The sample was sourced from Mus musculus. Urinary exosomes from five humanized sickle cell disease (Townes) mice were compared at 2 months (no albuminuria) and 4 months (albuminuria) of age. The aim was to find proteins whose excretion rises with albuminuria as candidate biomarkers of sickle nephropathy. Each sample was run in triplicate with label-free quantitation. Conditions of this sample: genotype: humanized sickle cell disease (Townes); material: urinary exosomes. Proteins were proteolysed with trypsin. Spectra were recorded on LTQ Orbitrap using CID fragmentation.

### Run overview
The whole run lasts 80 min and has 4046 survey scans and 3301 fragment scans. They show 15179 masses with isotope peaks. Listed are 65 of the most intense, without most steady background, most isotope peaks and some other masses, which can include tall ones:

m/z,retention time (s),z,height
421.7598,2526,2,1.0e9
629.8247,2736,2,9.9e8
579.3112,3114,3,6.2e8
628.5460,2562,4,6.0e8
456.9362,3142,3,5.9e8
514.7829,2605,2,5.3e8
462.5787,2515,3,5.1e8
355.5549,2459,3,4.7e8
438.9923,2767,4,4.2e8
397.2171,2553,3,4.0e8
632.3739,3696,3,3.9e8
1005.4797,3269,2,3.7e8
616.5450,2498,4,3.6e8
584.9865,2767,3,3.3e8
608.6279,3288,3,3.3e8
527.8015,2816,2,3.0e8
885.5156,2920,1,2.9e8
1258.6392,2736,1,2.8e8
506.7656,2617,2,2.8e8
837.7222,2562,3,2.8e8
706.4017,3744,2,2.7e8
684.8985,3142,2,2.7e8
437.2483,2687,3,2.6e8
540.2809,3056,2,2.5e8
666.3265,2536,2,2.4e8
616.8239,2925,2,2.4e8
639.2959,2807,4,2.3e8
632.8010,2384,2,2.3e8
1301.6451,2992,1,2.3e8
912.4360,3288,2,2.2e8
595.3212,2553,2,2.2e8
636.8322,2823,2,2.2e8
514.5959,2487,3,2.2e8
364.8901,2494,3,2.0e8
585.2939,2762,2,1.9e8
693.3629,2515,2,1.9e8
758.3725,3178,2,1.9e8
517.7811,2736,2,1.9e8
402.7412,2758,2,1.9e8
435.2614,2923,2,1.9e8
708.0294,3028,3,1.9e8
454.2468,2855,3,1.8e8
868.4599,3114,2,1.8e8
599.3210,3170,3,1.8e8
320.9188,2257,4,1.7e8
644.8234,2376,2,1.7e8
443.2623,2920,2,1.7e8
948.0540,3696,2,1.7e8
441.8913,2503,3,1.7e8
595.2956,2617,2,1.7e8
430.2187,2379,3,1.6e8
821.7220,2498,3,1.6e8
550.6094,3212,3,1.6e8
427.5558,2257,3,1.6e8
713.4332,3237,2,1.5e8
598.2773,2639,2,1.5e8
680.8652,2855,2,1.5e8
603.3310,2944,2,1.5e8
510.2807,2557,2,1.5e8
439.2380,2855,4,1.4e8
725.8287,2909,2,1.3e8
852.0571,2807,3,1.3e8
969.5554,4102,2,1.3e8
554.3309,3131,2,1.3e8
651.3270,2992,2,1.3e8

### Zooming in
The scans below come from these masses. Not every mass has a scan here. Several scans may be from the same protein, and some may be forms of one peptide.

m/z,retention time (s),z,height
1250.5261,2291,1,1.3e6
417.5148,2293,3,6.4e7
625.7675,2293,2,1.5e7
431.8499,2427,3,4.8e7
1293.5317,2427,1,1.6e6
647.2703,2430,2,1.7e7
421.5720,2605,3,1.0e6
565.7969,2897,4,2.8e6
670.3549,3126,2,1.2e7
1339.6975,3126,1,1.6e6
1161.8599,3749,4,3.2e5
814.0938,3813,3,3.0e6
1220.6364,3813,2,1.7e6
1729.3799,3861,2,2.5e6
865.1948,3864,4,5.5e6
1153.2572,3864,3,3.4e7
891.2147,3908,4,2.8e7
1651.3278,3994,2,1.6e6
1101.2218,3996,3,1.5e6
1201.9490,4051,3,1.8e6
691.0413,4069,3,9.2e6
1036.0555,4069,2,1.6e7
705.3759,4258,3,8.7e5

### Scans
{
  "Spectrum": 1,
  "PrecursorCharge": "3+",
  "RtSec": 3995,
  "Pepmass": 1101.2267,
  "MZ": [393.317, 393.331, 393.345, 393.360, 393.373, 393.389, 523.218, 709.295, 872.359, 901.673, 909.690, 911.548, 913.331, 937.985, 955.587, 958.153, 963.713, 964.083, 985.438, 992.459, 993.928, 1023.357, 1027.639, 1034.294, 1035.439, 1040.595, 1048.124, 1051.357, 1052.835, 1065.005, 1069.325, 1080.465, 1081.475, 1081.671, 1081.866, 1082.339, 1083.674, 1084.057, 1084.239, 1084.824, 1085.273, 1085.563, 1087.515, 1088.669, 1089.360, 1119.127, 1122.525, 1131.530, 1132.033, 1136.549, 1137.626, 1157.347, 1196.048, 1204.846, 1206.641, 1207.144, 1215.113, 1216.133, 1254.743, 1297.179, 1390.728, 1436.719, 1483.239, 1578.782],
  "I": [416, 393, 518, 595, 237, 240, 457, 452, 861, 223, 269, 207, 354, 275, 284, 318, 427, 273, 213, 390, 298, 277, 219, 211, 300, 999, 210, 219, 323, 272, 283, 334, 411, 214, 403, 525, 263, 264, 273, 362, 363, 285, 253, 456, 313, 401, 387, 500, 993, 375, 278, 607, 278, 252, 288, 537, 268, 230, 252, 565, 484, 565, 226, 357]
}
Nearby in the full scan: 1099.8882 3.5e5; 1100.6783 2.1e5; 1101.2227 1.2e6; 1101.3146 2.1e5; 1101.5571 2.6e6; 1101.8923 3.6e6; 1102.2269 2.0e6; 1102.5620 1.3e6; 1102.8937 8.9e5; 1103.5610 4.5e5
Suggested sequence: VLIASSNLLEPSGITIDYLTDTLYWC[Carbamidomethyl]DTK, 0.60
Source protein: Pro-epidermal growth factor (Egf, P01132), if the peptide is right
Fragment ions:
b10: 1040.595
y19^2+ 13C: 1132.033
y6: 872.359
y19^2+: 1131.530
y4: 523.218
y5: 709.295
y19-H2O^2+: 1122.525
y20^2+: 1196.048
y7: 985.438
b9: 911.548

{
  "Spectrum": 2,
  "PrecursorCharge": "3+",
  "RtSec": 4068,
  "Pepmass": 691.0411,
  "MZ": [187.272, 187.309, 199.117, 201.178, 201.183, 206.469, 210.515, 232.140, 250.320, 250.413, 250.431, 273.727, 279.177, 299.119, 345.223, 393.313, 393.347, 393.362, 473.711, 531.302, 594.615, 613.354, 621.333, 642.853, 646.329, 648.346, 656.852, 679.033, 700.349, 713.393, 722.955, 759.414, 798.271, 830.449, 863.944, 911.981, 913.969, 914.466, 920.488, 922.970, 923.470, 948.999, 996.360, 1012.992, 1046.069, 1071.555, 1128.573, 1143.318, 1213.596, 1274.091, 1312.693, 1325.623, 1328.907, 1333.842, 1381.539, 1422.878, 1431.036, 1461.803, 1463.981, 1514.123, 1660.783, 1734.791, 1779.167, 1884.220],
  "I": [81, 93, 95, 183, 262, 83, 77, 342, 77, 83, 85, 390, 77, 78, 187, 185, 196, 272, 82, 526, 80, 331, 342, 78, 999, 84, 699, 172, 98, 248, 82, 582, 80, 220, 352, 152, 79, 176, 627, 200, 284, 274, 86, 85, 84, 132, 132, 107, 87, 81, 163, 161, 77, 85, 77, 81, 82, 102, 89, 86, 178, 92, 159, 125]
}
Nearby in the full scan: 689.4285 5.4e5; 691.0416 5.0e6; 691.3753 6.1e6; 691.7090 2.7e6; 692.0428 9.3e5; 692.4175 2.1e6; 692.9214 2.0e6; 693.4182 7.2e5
Suggested sequence: LITEGVDTLEGLALDWIGR, 0.99
Source protein: Pro-epidermal growth factor (Egf, P01132)
Fragment ions:
y5: 646.329
y6: 759.414
y4: 531.302
y2: 232.140
b6: 613.354
y17^2+ 13C: 923.470
y7: 830.449
y17^2+: 922.970
y3: 345.223
y17-NH3^2+: 914.466
b13: 1312.693
b10: 1071.555
b11: 1128.573
y17-H2O^2+: 913.969

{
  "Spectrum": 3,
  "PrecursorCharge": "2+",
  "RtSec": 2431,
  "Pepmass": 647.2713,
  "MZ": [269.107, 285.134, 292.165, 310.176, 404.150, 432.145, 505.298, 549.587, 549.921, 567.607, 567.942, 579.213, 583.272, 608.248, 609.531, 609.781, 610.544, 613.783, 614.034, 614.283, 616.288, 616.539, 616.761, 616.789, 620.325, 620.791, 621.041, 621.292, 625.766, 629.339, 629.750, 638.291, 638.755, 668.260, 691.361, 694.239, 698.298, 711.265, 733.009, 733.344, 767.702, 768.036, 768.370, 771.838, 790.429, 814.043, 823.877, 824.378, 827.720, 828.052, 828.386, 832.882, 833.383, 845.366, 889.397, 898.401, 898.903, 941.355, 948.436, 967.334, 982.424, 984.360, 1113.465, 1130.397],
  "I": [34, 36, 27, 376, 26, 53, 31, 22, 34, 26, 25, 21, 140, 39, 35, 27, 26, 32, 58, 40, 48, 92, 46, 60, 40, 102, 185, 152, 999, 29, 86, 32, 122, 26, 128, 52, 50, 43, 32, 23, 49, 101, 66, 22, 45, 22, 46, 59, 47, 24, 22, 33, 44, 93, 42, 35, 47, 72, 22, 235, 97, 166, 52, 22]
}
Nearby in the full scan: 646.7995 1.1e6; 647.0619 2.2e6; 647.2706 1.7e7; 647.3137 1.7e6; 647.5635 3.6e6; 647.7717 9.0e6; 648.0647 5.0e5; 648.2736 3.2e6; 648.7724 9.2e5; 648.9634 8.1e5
Suggested sequence: [Carbamyl]-HMHFDGTDYK, 0.85
Source protein: Pro-epidermal growth factor (Egf, P01132)
Fragment ions:
y2: 310.176
b8: 984.360
y5: 583.272
precursor-NH3^2+: 638.755
y8: 982.424
y7: 845.366
y9: 1113.465
y6: 698.298
b5: 711.265
y2-H2O: 292.165

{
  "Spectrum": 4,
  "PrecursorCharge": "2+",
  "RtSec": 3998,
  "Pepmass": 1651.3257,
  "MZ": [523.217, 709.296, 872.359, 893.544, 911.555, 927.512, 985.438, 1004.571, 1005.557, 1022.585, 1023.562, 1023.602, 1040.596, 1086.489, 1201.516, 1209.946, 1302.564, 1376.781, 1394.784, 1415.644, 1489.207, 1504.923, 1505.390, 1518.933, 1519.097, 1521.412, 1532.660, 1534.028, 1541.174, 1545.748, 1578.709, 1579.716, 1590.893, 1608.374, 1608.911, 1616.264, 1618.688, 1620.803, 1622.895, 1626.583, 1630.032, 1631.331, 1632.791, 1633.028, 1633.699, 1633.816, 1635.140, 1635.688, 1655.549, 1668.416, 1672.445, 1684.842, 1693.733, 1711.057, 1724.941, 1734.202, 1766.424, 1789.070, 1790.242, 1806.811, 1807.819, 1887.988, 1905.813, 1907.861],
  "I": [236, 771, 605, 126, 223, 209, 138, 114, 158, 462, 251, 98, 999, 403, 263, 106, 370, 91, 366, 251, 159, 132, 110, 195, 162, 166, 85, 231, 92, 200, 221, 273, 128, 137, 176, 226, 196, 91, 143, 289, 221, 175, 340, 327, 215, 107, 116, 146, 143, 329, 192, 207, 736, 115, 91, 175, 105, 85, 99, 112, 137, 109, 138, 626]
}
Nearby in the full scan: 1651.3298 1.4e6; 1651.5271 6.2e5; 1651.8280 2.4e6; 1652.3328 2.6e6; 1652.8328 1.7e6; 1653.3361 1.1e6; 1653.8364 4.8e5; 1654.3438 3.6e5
Suggested sequence: VLIASSNLLEPSGITIDYLTDTLYWC[Carbamidomethyl]DTK, 0.99
Source protein: Pro-epidermal growth factor (Egf, P01132)
Fragment ions:
b10: 1040.596
y5: 709.296
y13: 1693.733
y15: 1907.861
y6: 872.359
b10-H2O: 1022.585
y8: 1086.489
y10: 1302.564
b14: 1394.784
y12 13C: 1579.716
y9: 1201.516
y11: 1415.644
b10-NH3: 1023.562
y4: 523.217
b9: 911.555
y12: 1578.709
b16: 1608.911
y7: 985.438
y14 13C: 1807.819
b16-H2O: 1590.893
b9-H2O: 893.544
y14: 1806.811
b14-H2O: 1376.781

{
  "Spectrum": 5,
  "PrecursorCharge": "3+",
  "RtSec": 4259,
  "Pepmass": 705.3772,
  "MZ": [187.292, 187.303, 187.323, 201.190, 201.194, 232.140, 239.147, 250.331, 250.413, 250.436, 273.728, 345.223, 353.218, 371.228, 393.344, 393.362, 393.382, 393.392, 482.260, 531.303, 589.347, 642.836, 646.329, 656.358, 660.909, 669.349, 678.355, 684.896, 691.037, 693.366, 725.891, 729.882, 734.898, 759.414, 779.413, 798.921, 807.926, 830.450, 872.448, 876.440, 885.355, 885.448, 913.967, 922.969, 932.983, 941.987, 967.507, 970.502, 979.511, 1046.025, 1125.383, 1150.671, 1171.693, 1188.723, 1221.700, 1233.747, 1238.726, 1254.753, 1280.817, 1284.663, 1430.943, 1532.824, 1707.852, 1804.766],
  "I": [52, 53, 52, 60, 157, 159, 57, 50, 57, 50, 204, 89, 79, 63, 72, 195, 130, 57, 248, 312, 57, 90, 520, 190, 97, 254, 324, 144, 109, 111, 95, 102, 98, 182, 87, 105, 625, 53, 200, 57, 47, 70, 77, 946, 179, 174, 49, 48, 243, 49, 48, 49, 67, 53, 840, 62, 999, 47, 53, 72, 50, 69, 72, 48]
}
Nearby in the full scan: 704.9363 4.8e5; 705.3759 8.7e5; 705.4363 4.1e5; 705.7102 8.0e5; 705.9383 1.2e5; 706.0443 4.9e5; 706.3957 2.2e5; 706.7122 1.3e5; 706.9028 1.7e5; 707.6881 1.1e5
Against scan 2, the neutral mass is about 43.01 Da heavier. Shared peaks include that scan's y2, y3, y4, y5, y6, y7 and y17^2+. Moved by the same mass: scan 2's b6 to 656.358.
Suggested sequence: [Carbamyl]-LITEGVDTLEGLALDWIGR, 0.80
Source protein: Pro-epidermal growth factor (Egf, P01132), if the peptide is right
Fragment ions:
y17^2+: 922.969
y15^2+: 807.926
y5: 646.329
y4: 531.303
b4-H2O: 482.260
y18^2+: 979.511
b6: 656.358
y6: 759.414
y2: 232.140
y15-H2O^2+: 798.921
y13^2+: 729.882
y3: 345.223
y14^2+: 779.413
b3-H2O: 353.218
y17-H2O^2+: 913.967
b12: 1284.663
b3: 371.228
y7: 830.450
b9-H2O: 967.507
y18-H2O^2+: 970.502

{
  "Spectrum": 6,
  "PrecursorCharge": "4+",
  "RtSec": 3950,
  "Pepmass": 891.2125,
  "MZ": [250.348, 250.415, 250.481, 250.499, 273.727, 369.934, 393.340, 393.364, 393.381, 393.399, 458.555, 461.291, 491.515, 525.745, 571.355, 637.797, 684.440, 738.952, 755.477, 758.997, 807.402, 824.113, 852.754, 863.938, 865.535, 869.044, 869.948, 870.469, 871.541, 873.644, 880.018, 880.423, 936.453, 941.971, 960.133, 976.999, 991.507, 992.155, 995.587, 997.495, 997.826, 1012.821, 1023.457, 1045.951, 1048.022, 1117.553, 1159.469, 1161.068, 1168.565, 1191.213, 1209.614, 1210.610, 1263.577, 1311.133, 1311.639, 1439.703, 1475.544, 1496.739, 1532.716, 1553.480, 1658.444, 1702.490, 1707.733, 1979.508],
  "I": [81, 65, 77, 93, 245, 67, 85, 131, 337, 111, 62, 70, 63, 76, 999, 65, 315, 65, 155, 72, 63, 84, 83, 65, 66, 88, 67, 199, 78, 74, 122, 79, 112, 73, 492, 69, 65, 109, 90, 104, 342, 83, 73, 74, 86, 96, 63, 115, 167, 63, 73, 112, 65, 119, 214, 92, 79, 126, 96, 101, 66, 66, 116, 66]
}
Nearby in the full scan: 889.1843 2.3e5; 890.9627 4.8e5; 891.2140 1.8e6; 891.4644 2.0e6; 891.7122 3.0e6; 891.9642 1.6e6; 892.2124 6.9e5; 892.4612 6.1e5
Suggested sequence: LIQNDVGHPFSLAVFEDHLWVSDWAIPSVIR selected as M+1, 0.40; LIQN[Deamidated]DVGHPFSLAVFEDHLWVSDWAIPSVIR, 0.10
Source protein: Pro-epidermal growth factor (Egf, P01132), if the peptide is right
Fragment ions (best match):
y5: 571.355
b26^3+ 13C: 997.826
y6: 684.440
y7: 755.477
b26^3+: 997.495
b21^2+: 1209.614
b17^2+: 941.971

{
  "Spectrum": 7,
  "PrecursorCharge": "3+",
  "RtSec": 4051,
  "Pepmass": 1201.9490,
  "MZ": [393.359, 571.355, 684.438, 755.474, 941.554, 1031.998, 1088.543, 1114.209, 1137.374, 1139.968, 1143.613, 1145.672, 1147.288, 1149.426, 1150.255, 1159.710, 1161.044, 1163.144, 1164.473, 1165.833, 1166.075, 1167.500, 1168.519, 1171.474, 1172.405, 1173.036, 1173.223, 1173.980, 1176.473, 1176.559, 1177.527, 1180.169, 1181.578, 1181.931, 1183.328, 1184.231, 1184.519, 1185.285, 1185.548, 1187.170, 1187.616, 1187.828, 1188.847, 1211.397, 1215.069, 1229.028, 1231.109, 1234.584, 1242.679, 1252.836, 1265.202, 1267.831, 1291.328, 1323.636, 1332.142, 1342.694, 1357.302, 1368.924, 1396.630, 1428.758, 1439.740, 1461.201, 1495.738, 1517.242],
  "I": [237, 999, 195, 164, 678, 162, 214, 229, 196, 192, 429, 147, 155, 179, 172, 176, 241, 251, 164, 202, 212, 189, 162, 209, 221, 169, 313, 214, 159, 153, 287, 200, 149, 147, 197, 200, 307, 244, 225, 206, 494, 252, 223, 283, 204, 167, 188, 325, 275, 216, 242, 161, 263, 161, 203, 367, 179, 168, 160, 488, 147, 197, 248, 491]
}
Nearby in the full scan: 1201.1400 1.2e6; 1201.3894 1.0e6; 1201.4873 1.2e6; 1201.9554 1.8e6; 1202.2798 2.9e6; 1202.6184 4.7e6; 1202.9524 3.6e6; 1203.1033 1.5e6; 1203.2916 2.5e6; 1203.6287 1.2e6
Suggested sequence: no confident match

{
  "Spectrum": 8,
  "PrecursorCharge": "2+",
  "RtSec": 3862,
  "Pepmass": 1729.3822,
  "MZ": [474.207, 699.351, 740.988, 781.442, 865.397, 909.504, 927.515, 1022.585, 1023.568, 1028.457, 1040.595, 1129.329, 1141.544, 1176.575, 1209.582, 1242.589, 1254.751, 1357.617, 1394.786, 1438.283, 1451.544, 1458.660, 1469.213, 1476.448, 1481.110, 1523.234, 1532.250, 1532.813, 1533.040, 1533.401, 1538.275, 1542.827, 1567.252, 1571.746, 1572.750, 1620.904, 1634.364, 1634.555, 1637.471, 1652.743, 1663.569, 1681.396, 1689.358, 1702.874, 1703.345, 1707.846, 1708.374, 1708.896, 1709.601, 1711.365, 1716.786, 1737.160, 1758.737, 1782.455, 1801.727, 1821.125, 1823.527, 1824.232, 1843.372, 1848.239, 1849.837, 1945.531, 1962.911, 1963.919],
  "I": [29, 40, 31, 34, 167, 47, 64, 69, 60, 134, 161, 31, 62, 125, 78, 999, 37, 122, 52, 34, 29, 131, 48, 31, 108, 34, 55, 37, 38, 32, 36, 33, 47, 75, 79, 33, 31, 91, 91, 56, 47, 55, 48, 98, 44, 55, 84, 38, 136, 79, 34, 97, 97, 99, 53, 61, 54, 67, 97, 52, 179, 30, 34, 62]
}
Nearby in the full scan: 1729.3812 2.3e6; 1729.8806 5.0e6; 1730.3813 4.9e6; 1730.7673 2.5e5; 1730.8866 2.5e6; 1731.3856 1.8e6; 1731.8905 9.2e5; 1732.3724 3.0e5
Against scan 4, the neutral mass is about 156.11 Da heavier. The peaks in common include that scan's b10 and b14. Shifted by that mass: that scan's y5 to 865.397 (y6 here), y6 to 1028.457 (y7 here), y7 to 1141.544 (y8 here), y8 to 1242.589 (y9 here), y9 to 1357.617 (y10 here).
Suggested sequence: VLIASSNLLEPSGITIDYLTDTLYWC[Carbamidomethyl]DTKR, 0.85; VLIASSNLELPSGITIDYLTDTLYWC[Carbamidomethyl]DTKR, 0.05
Source protein: Pro-epidermal growth factor (Egf, P01132)
Fragment ions (best match):
y9: 1242.589
y14: 1849.837
y6: 865.397
b10: 1040.595
y7: 1028.457
y11: 1458.660
y10: 1357.617
y12 13C: 1572.750
y20^2+: 1209.582
y12: 1571.746
b10-H2O: 1022.585
y8: 1141.544
y15 13C: 1963.919
b10-NH3: 1023.568
b14: 1394.786
y13-H2O: 1716.786
b8-NH3: 781.442
y15: 1962.911

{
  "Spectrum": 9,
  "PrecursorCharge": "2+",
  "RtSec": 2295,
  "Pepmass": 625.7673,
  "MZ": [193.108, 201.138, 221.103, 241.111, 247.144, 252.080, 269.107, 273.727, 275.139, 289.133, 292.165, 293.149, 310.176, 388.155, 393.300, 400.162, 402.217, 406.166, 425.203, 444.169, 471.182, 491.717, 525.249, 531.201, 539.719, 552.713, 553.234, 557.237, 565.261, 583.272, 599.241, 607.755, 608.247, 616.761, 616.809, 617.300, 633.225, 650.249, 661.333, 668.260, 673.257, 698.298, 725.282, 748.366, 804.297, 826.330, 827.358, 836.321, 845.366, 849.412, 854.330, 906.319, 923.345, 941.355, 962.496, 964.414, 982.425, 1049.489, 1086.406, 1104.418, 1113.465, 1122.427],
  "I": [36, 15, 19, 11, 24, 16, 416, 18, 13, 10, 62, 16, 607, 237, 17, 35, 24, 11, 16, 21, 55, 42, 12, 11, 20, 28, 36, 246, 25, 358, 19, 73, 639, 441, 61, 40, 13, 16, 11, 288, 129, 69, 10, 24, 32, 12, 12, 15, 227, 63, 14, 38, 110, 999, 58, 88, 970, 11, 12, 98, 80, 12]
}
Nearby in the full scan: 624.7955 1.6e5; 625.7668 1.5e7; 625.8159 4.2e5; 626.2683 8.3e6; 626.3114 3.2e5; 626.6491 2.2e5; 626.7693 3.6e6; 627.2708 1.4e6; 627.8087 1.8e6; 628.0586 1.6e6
Relative to scan 3, this peptide measures about 43.01 Da lighter. Shared peaks include scan 3's y2, y5, y6, y7, y8 and y9. Moved by the same mass: that scan's b5 to 668.260, b8 to 941.355.
Suggested sequence: HMHFDGTDYK, 0.99
Source protein: Pro-epidermal growth factor (Egf, P01132)
Fragment ions:
b8: 941.355
y8: 982.425
y2: 310.176
precursor-H2O^2+: 616.761
b2: 269.107
y5: 583.272
b5: 668.260
y9^2+: 557.237
b3-H2O: 388.155
y7: 845.366
b8-H2O: 923.345
b9: 1104.418
y8-H2O: 964.414
y9: 1113.465
y6: 698.298
y2-H2O: 292.165
b8^2+: 471.182
y8^2+: 491.717
b4: 553.234
int. HFD: 400.162
b9^2+: 552.713
y5-H2O: 565.261
y2-NH3: 293.149
y3: 425.203
b5-H2O: 650.249
b7: 826.330
b9-H2O: 1086.406
y7-H2O: 827.358
int. MHFD: 531.201
b3: 406.166
a2: 241.111
b6: 725.282

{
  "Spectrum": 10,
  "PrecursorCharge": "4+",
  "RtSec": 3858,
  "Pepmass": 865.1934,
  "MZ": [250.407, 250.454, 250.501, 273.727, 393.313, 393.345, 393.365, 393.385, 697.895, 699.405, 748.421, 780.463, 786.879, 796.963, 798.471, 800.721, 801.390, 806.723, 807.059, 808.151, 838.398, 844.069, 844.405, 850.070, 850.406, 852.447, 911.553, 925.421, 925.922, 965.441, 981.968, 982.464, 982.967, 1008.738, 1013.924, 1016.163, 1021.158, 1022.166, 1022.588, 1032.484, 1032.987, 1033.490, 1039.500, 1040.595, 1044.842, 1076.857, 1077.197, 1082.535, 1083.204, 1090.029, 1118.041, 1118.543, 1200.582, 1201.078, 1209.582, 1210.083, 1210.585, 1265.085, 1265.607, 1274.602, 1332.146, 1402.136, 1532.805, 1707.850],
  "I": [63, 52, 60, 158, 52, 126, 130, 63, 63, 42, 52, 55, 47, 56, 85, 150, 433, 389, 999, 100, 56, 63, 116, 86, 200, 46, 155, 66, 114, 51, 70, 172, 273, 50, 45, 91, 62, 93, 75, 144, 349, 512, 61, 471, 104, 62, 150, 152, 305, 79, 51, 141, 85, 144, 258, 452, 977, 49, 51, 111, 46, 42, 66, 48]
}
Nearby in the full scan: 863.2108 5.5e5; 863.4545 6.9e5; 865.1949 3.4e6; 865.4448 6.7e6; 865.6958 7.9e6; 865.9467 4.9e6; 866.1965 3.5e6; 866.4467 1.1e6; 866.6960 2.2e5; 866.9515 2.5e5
Suggested sequence: VLIASSNLLEPSGITIDYLTDTLYWC[Carbamidomethyl]DTKR, 0.90
Source protein: Pro-epidermal growth factor (Egf, P01132)
Fragment ions:
y20^3+ 13C: 807.059
y20^2+ 13C2: 1210.585
y16^2+ 13C2: 1033.490
b10: 1040.595
y20^2+ 13C: 1210.083
y20^3+: 806.723
y16^2+ 13C: 1032.987
y20^2+: 1209.582
b9: 911.553
y28^3+: 1082.535
y16^2+: 1032.484
y20-NH3^2+: 1201.078
y14^2+ 13C: 925.922
y27^3+: 1044.842
y20-H2O^2+: 1200.582
b8: 798.471
b10-H2O: 1022.588
y15^2+: 981.968
y14^2+: 925.421
y26^3+: 1021.158
b8-H2O: 780.463

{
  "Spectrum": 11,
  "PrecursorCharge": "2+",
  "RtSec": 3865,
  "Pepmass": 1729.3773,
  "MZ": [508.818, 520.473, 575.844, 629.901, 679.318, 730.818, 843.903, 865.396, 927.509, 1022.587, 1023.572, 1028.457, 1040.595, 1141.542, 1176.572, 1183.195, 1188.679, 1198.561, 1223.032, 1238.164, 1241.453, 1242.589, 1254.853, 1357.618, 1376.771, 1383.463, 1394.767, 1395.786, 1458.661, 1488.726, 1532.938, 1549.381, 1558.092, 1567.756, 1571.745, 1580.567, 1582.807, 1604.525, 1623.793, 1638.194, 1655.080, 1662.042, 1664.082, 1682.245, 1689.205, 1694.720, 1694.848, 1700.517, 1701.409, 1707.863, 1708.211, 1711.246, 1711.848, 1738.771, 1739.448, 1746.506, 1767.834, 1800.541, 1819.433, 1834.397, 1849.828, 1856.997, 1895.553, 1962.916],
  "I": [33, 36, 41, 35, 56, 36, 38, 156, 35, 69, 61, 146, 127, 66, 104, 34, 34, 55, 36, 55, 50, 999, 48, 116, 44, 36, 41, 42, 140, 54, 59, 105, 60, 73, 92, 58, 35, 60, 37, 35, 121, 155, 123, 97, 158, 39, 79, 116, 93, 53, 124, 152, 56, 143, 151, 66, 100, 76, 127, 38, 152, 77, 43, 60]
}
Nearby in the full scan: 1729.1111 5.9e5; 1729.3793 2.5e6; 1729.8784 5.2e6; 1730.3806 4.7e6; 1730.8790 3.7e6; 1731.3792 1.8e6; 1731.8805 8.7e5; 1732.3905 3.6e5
The same precursor as scan 8 and at about the same time. The peaks in common include that scan's y7, y8, y9, y10, y11, y12, y14 and y15.
Suggested sequence: VLIASSNLLEPSGITIDYLTDTLYWC[Carbamidomethyl]DTKR, 0.90
Source protein: Pro-epidermal growth factor (Egf, P01132)
Fragment ions:
y9: 1242.589
y6: 865.396
y14: 1849.828
y7: 1028.457
y11: 1458.661
b10: 1040.595
y10: 1357.618
y12: 1571.745
b10-H2O: 1022.587
y8: 1141.542
b10-NH3: 1023.572
y15: 1962.916
y5: 679.318
b14-H2O: 1376.771

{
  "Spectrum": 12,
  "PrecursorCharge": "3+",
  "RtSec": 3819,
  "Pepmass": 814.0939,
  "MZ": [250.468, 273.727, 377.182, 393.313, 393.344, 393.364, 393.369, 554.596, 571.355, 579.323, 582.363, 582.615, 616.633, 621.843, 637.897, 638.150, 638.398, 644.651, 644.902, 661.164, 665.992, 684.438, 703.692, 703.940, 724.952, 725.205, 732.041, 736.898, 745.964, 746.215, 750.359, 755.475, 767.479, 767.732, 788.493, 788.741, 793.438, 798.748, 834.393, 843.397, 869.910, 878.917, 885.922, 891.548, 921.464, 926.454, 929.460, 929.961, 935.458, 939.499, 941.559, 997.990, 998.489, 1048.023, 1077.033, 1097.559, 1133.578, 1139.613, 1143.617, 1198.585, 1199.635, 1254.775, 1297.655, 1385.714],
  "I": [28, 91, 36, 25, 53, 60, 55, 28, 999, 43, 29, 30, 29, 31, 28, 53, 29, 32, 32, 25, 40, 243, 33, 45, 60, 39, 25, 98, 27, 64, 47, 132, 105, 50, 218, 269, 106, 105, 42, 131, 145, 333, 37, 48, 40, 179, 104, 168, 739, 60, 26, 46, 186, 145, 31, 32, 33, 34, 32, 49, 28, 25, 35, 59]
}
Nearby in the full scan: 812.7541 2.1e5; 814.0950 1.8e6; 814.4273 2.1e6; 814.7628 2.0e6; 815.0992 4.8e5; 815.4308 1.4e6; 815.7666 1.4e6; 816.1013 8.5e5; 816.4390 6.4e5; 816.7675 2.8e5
Suggested sequence: SLAVFEDHLWVSDWAIPSVIR, 0.90
Source protein: Pro-epidermal growth factor (Egf, P01132)
Fragment ions:
y5: 571.355
b16^2+: 935.458
b15^2+: 878.917
y6: 684.438
b16-H2O^2+: 926.454
b15-H2O^2+: 869.910
y7: 755.475
b14^2+: 843.397
b10: 1198.585
b13^2+: 750.359
b14-H2O^2+: 834.393
b11: 1297.655
b20^2+: 1133.578
y10: 1143.617
y11^2+: 621.843
b19^2+: 1077.033
y8: 941.559

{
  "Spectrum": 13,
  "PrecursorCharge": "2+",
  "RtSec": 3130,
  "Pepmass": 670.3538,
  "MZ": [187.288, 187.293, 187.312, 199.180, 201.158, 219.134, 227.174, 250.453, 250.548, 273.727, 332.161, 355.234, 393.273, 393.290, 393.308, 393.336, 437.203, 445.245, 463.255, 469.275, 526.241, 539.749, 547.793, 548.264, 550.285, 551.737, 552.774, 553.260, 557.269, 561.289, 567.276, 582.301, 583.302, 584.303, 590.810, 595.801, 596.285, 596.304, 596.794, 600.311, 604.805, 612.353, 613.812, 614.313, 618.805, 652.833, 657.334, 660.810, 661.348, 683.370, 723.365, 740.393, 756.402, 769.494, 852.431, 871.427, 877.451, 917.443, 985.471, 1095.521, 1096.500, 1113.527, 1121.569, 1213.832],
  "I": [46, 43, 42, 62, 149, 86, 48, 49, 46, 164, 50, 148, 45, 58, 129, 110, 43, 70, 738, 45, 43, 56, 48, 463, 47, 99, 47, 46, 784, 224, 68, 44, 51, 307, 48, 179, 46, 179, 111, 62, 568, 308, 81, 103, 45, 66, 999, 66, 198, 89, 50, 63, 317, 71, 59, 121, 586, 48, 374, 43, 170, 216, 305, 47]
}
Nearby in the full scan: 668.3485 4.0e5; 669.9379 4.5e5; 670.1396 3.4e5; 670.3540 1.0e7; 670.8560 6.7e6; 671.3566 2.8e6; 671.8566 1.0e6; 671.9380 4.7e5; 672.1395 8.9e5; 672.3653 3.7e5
Suggested sequence: LIQNDVGHPFSL, 0.99
Source protein: Pro-epidermal growth factor (Egf, P01132)
Fragment ions:
y6: 657.334
y10^2+: 557.269
y4: 463.255
b8: 877.451
b11^2+: 604.805
y10-H2O^2+: 548.264
y9: 985.471
y7: 756.402
b5: 584.303
b10: 1121.569
b10^2+: 561.289
y10: 1113.527
precursor-H2O^2+: 661.348
b11-H2O^2+ 13C: 596.304
b11-H2O^2+: 595.801
y10-NH3: 1096.500
b3: 355.234
y8: 871.427
y11^2+ 13C: 614.313
b6: 683.370
y2: 219.134
y11^2+: 613.812
y4-H2O: 445.245
b5-NH3: 567.276
b7: 740.393
y5: 600.311
a2: 199.180
int. PFS: 332.161
b7-NH3: 723.365
b2: 227.174
b10-NH3^2+: 552.774
b4: 469.275
y5-H2O: 582.301
y10-H2O: 1095.521

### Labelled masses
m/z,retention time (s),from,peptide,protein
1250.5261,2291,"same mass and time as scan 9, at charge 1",HMHFDGTDYK,Egf
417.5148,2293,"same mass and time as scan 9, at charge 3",HMHFDGTDYK,Egf
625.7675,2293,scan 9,HMHFDGTDYK,Egf
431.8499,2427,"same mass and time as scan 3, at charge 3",[Carbamyl]-HMHFDGTDYK,Egf
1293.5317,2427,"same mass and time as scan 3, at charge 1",[Carbamyl]-HMHFDGTDYK,Egf
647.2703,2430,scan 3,[Carbamyl]-HMHFDGTDYK,Egf
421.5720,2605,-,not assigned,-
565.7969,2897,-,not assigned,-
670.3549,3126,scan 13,LIQNDVGHPFSL,Egf
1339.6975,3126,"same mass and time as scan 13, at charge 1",LIQNDVGHPFSL,Egf
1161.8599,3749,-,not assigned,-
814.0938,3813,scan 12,SLAVFEDHLWVSDWAIPSVIR,Egf
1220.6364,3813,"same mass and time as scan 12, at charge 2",SLAVFEDHLWVSDWAIPSVIR,Egf
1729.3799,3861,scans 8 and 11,VLIASSNLLEPSGITIDYLTDTLYWC[Carbamidomethyl]DTKR,Egf
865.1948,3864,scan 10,VLIASSNLLEPSGITIDYLTDTLYWC[Carbamidomethyl]DTKR,Egf
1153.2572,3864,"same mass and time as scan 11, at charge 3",VLIASSNLLEPSGITIDYLTDTLYWC[Carbamidomethyl]DTKR,Egf
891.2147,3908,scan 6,LIQNDVGHPFSLAVFEDHLWVSDWAIPSVIR selected as M+1 (only a guess),"Egf, if the peptide is right"
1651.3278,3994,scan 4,VLIASSNLLEPSGITIDYLTDTLYWC[Carbamidomethyl]DTK,Egf
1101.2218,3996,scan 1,VLIASSNLLEPSGITIDYLTDTLYWC[Carbamidomethyl]DTK (uncertain),"Egf, if the peptide is right"
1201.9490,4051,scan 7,not assigned,-
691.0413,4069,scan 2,LITEGVDTLEGLALDWIGR,Egf
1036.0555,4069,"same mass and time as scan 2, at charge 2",LITEGVDTLEGLALDWIGR,Egf
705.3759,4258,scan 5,[Carbamyl]-LITEGVDTLEGLALDWIGR (uncertain),"Egf, if the peptide is right"

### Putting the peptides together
- Scans 2, 3, 4, 8, 9, 10, 11, 12 and 13: 6 peptides of Pro-epidermal growth factor (Egf, P01132). These scans cover residues 501-510, 555-573, 640-669 and 685-715 of its 1217 residues. Scans 1, 5 and 6 may belong here too.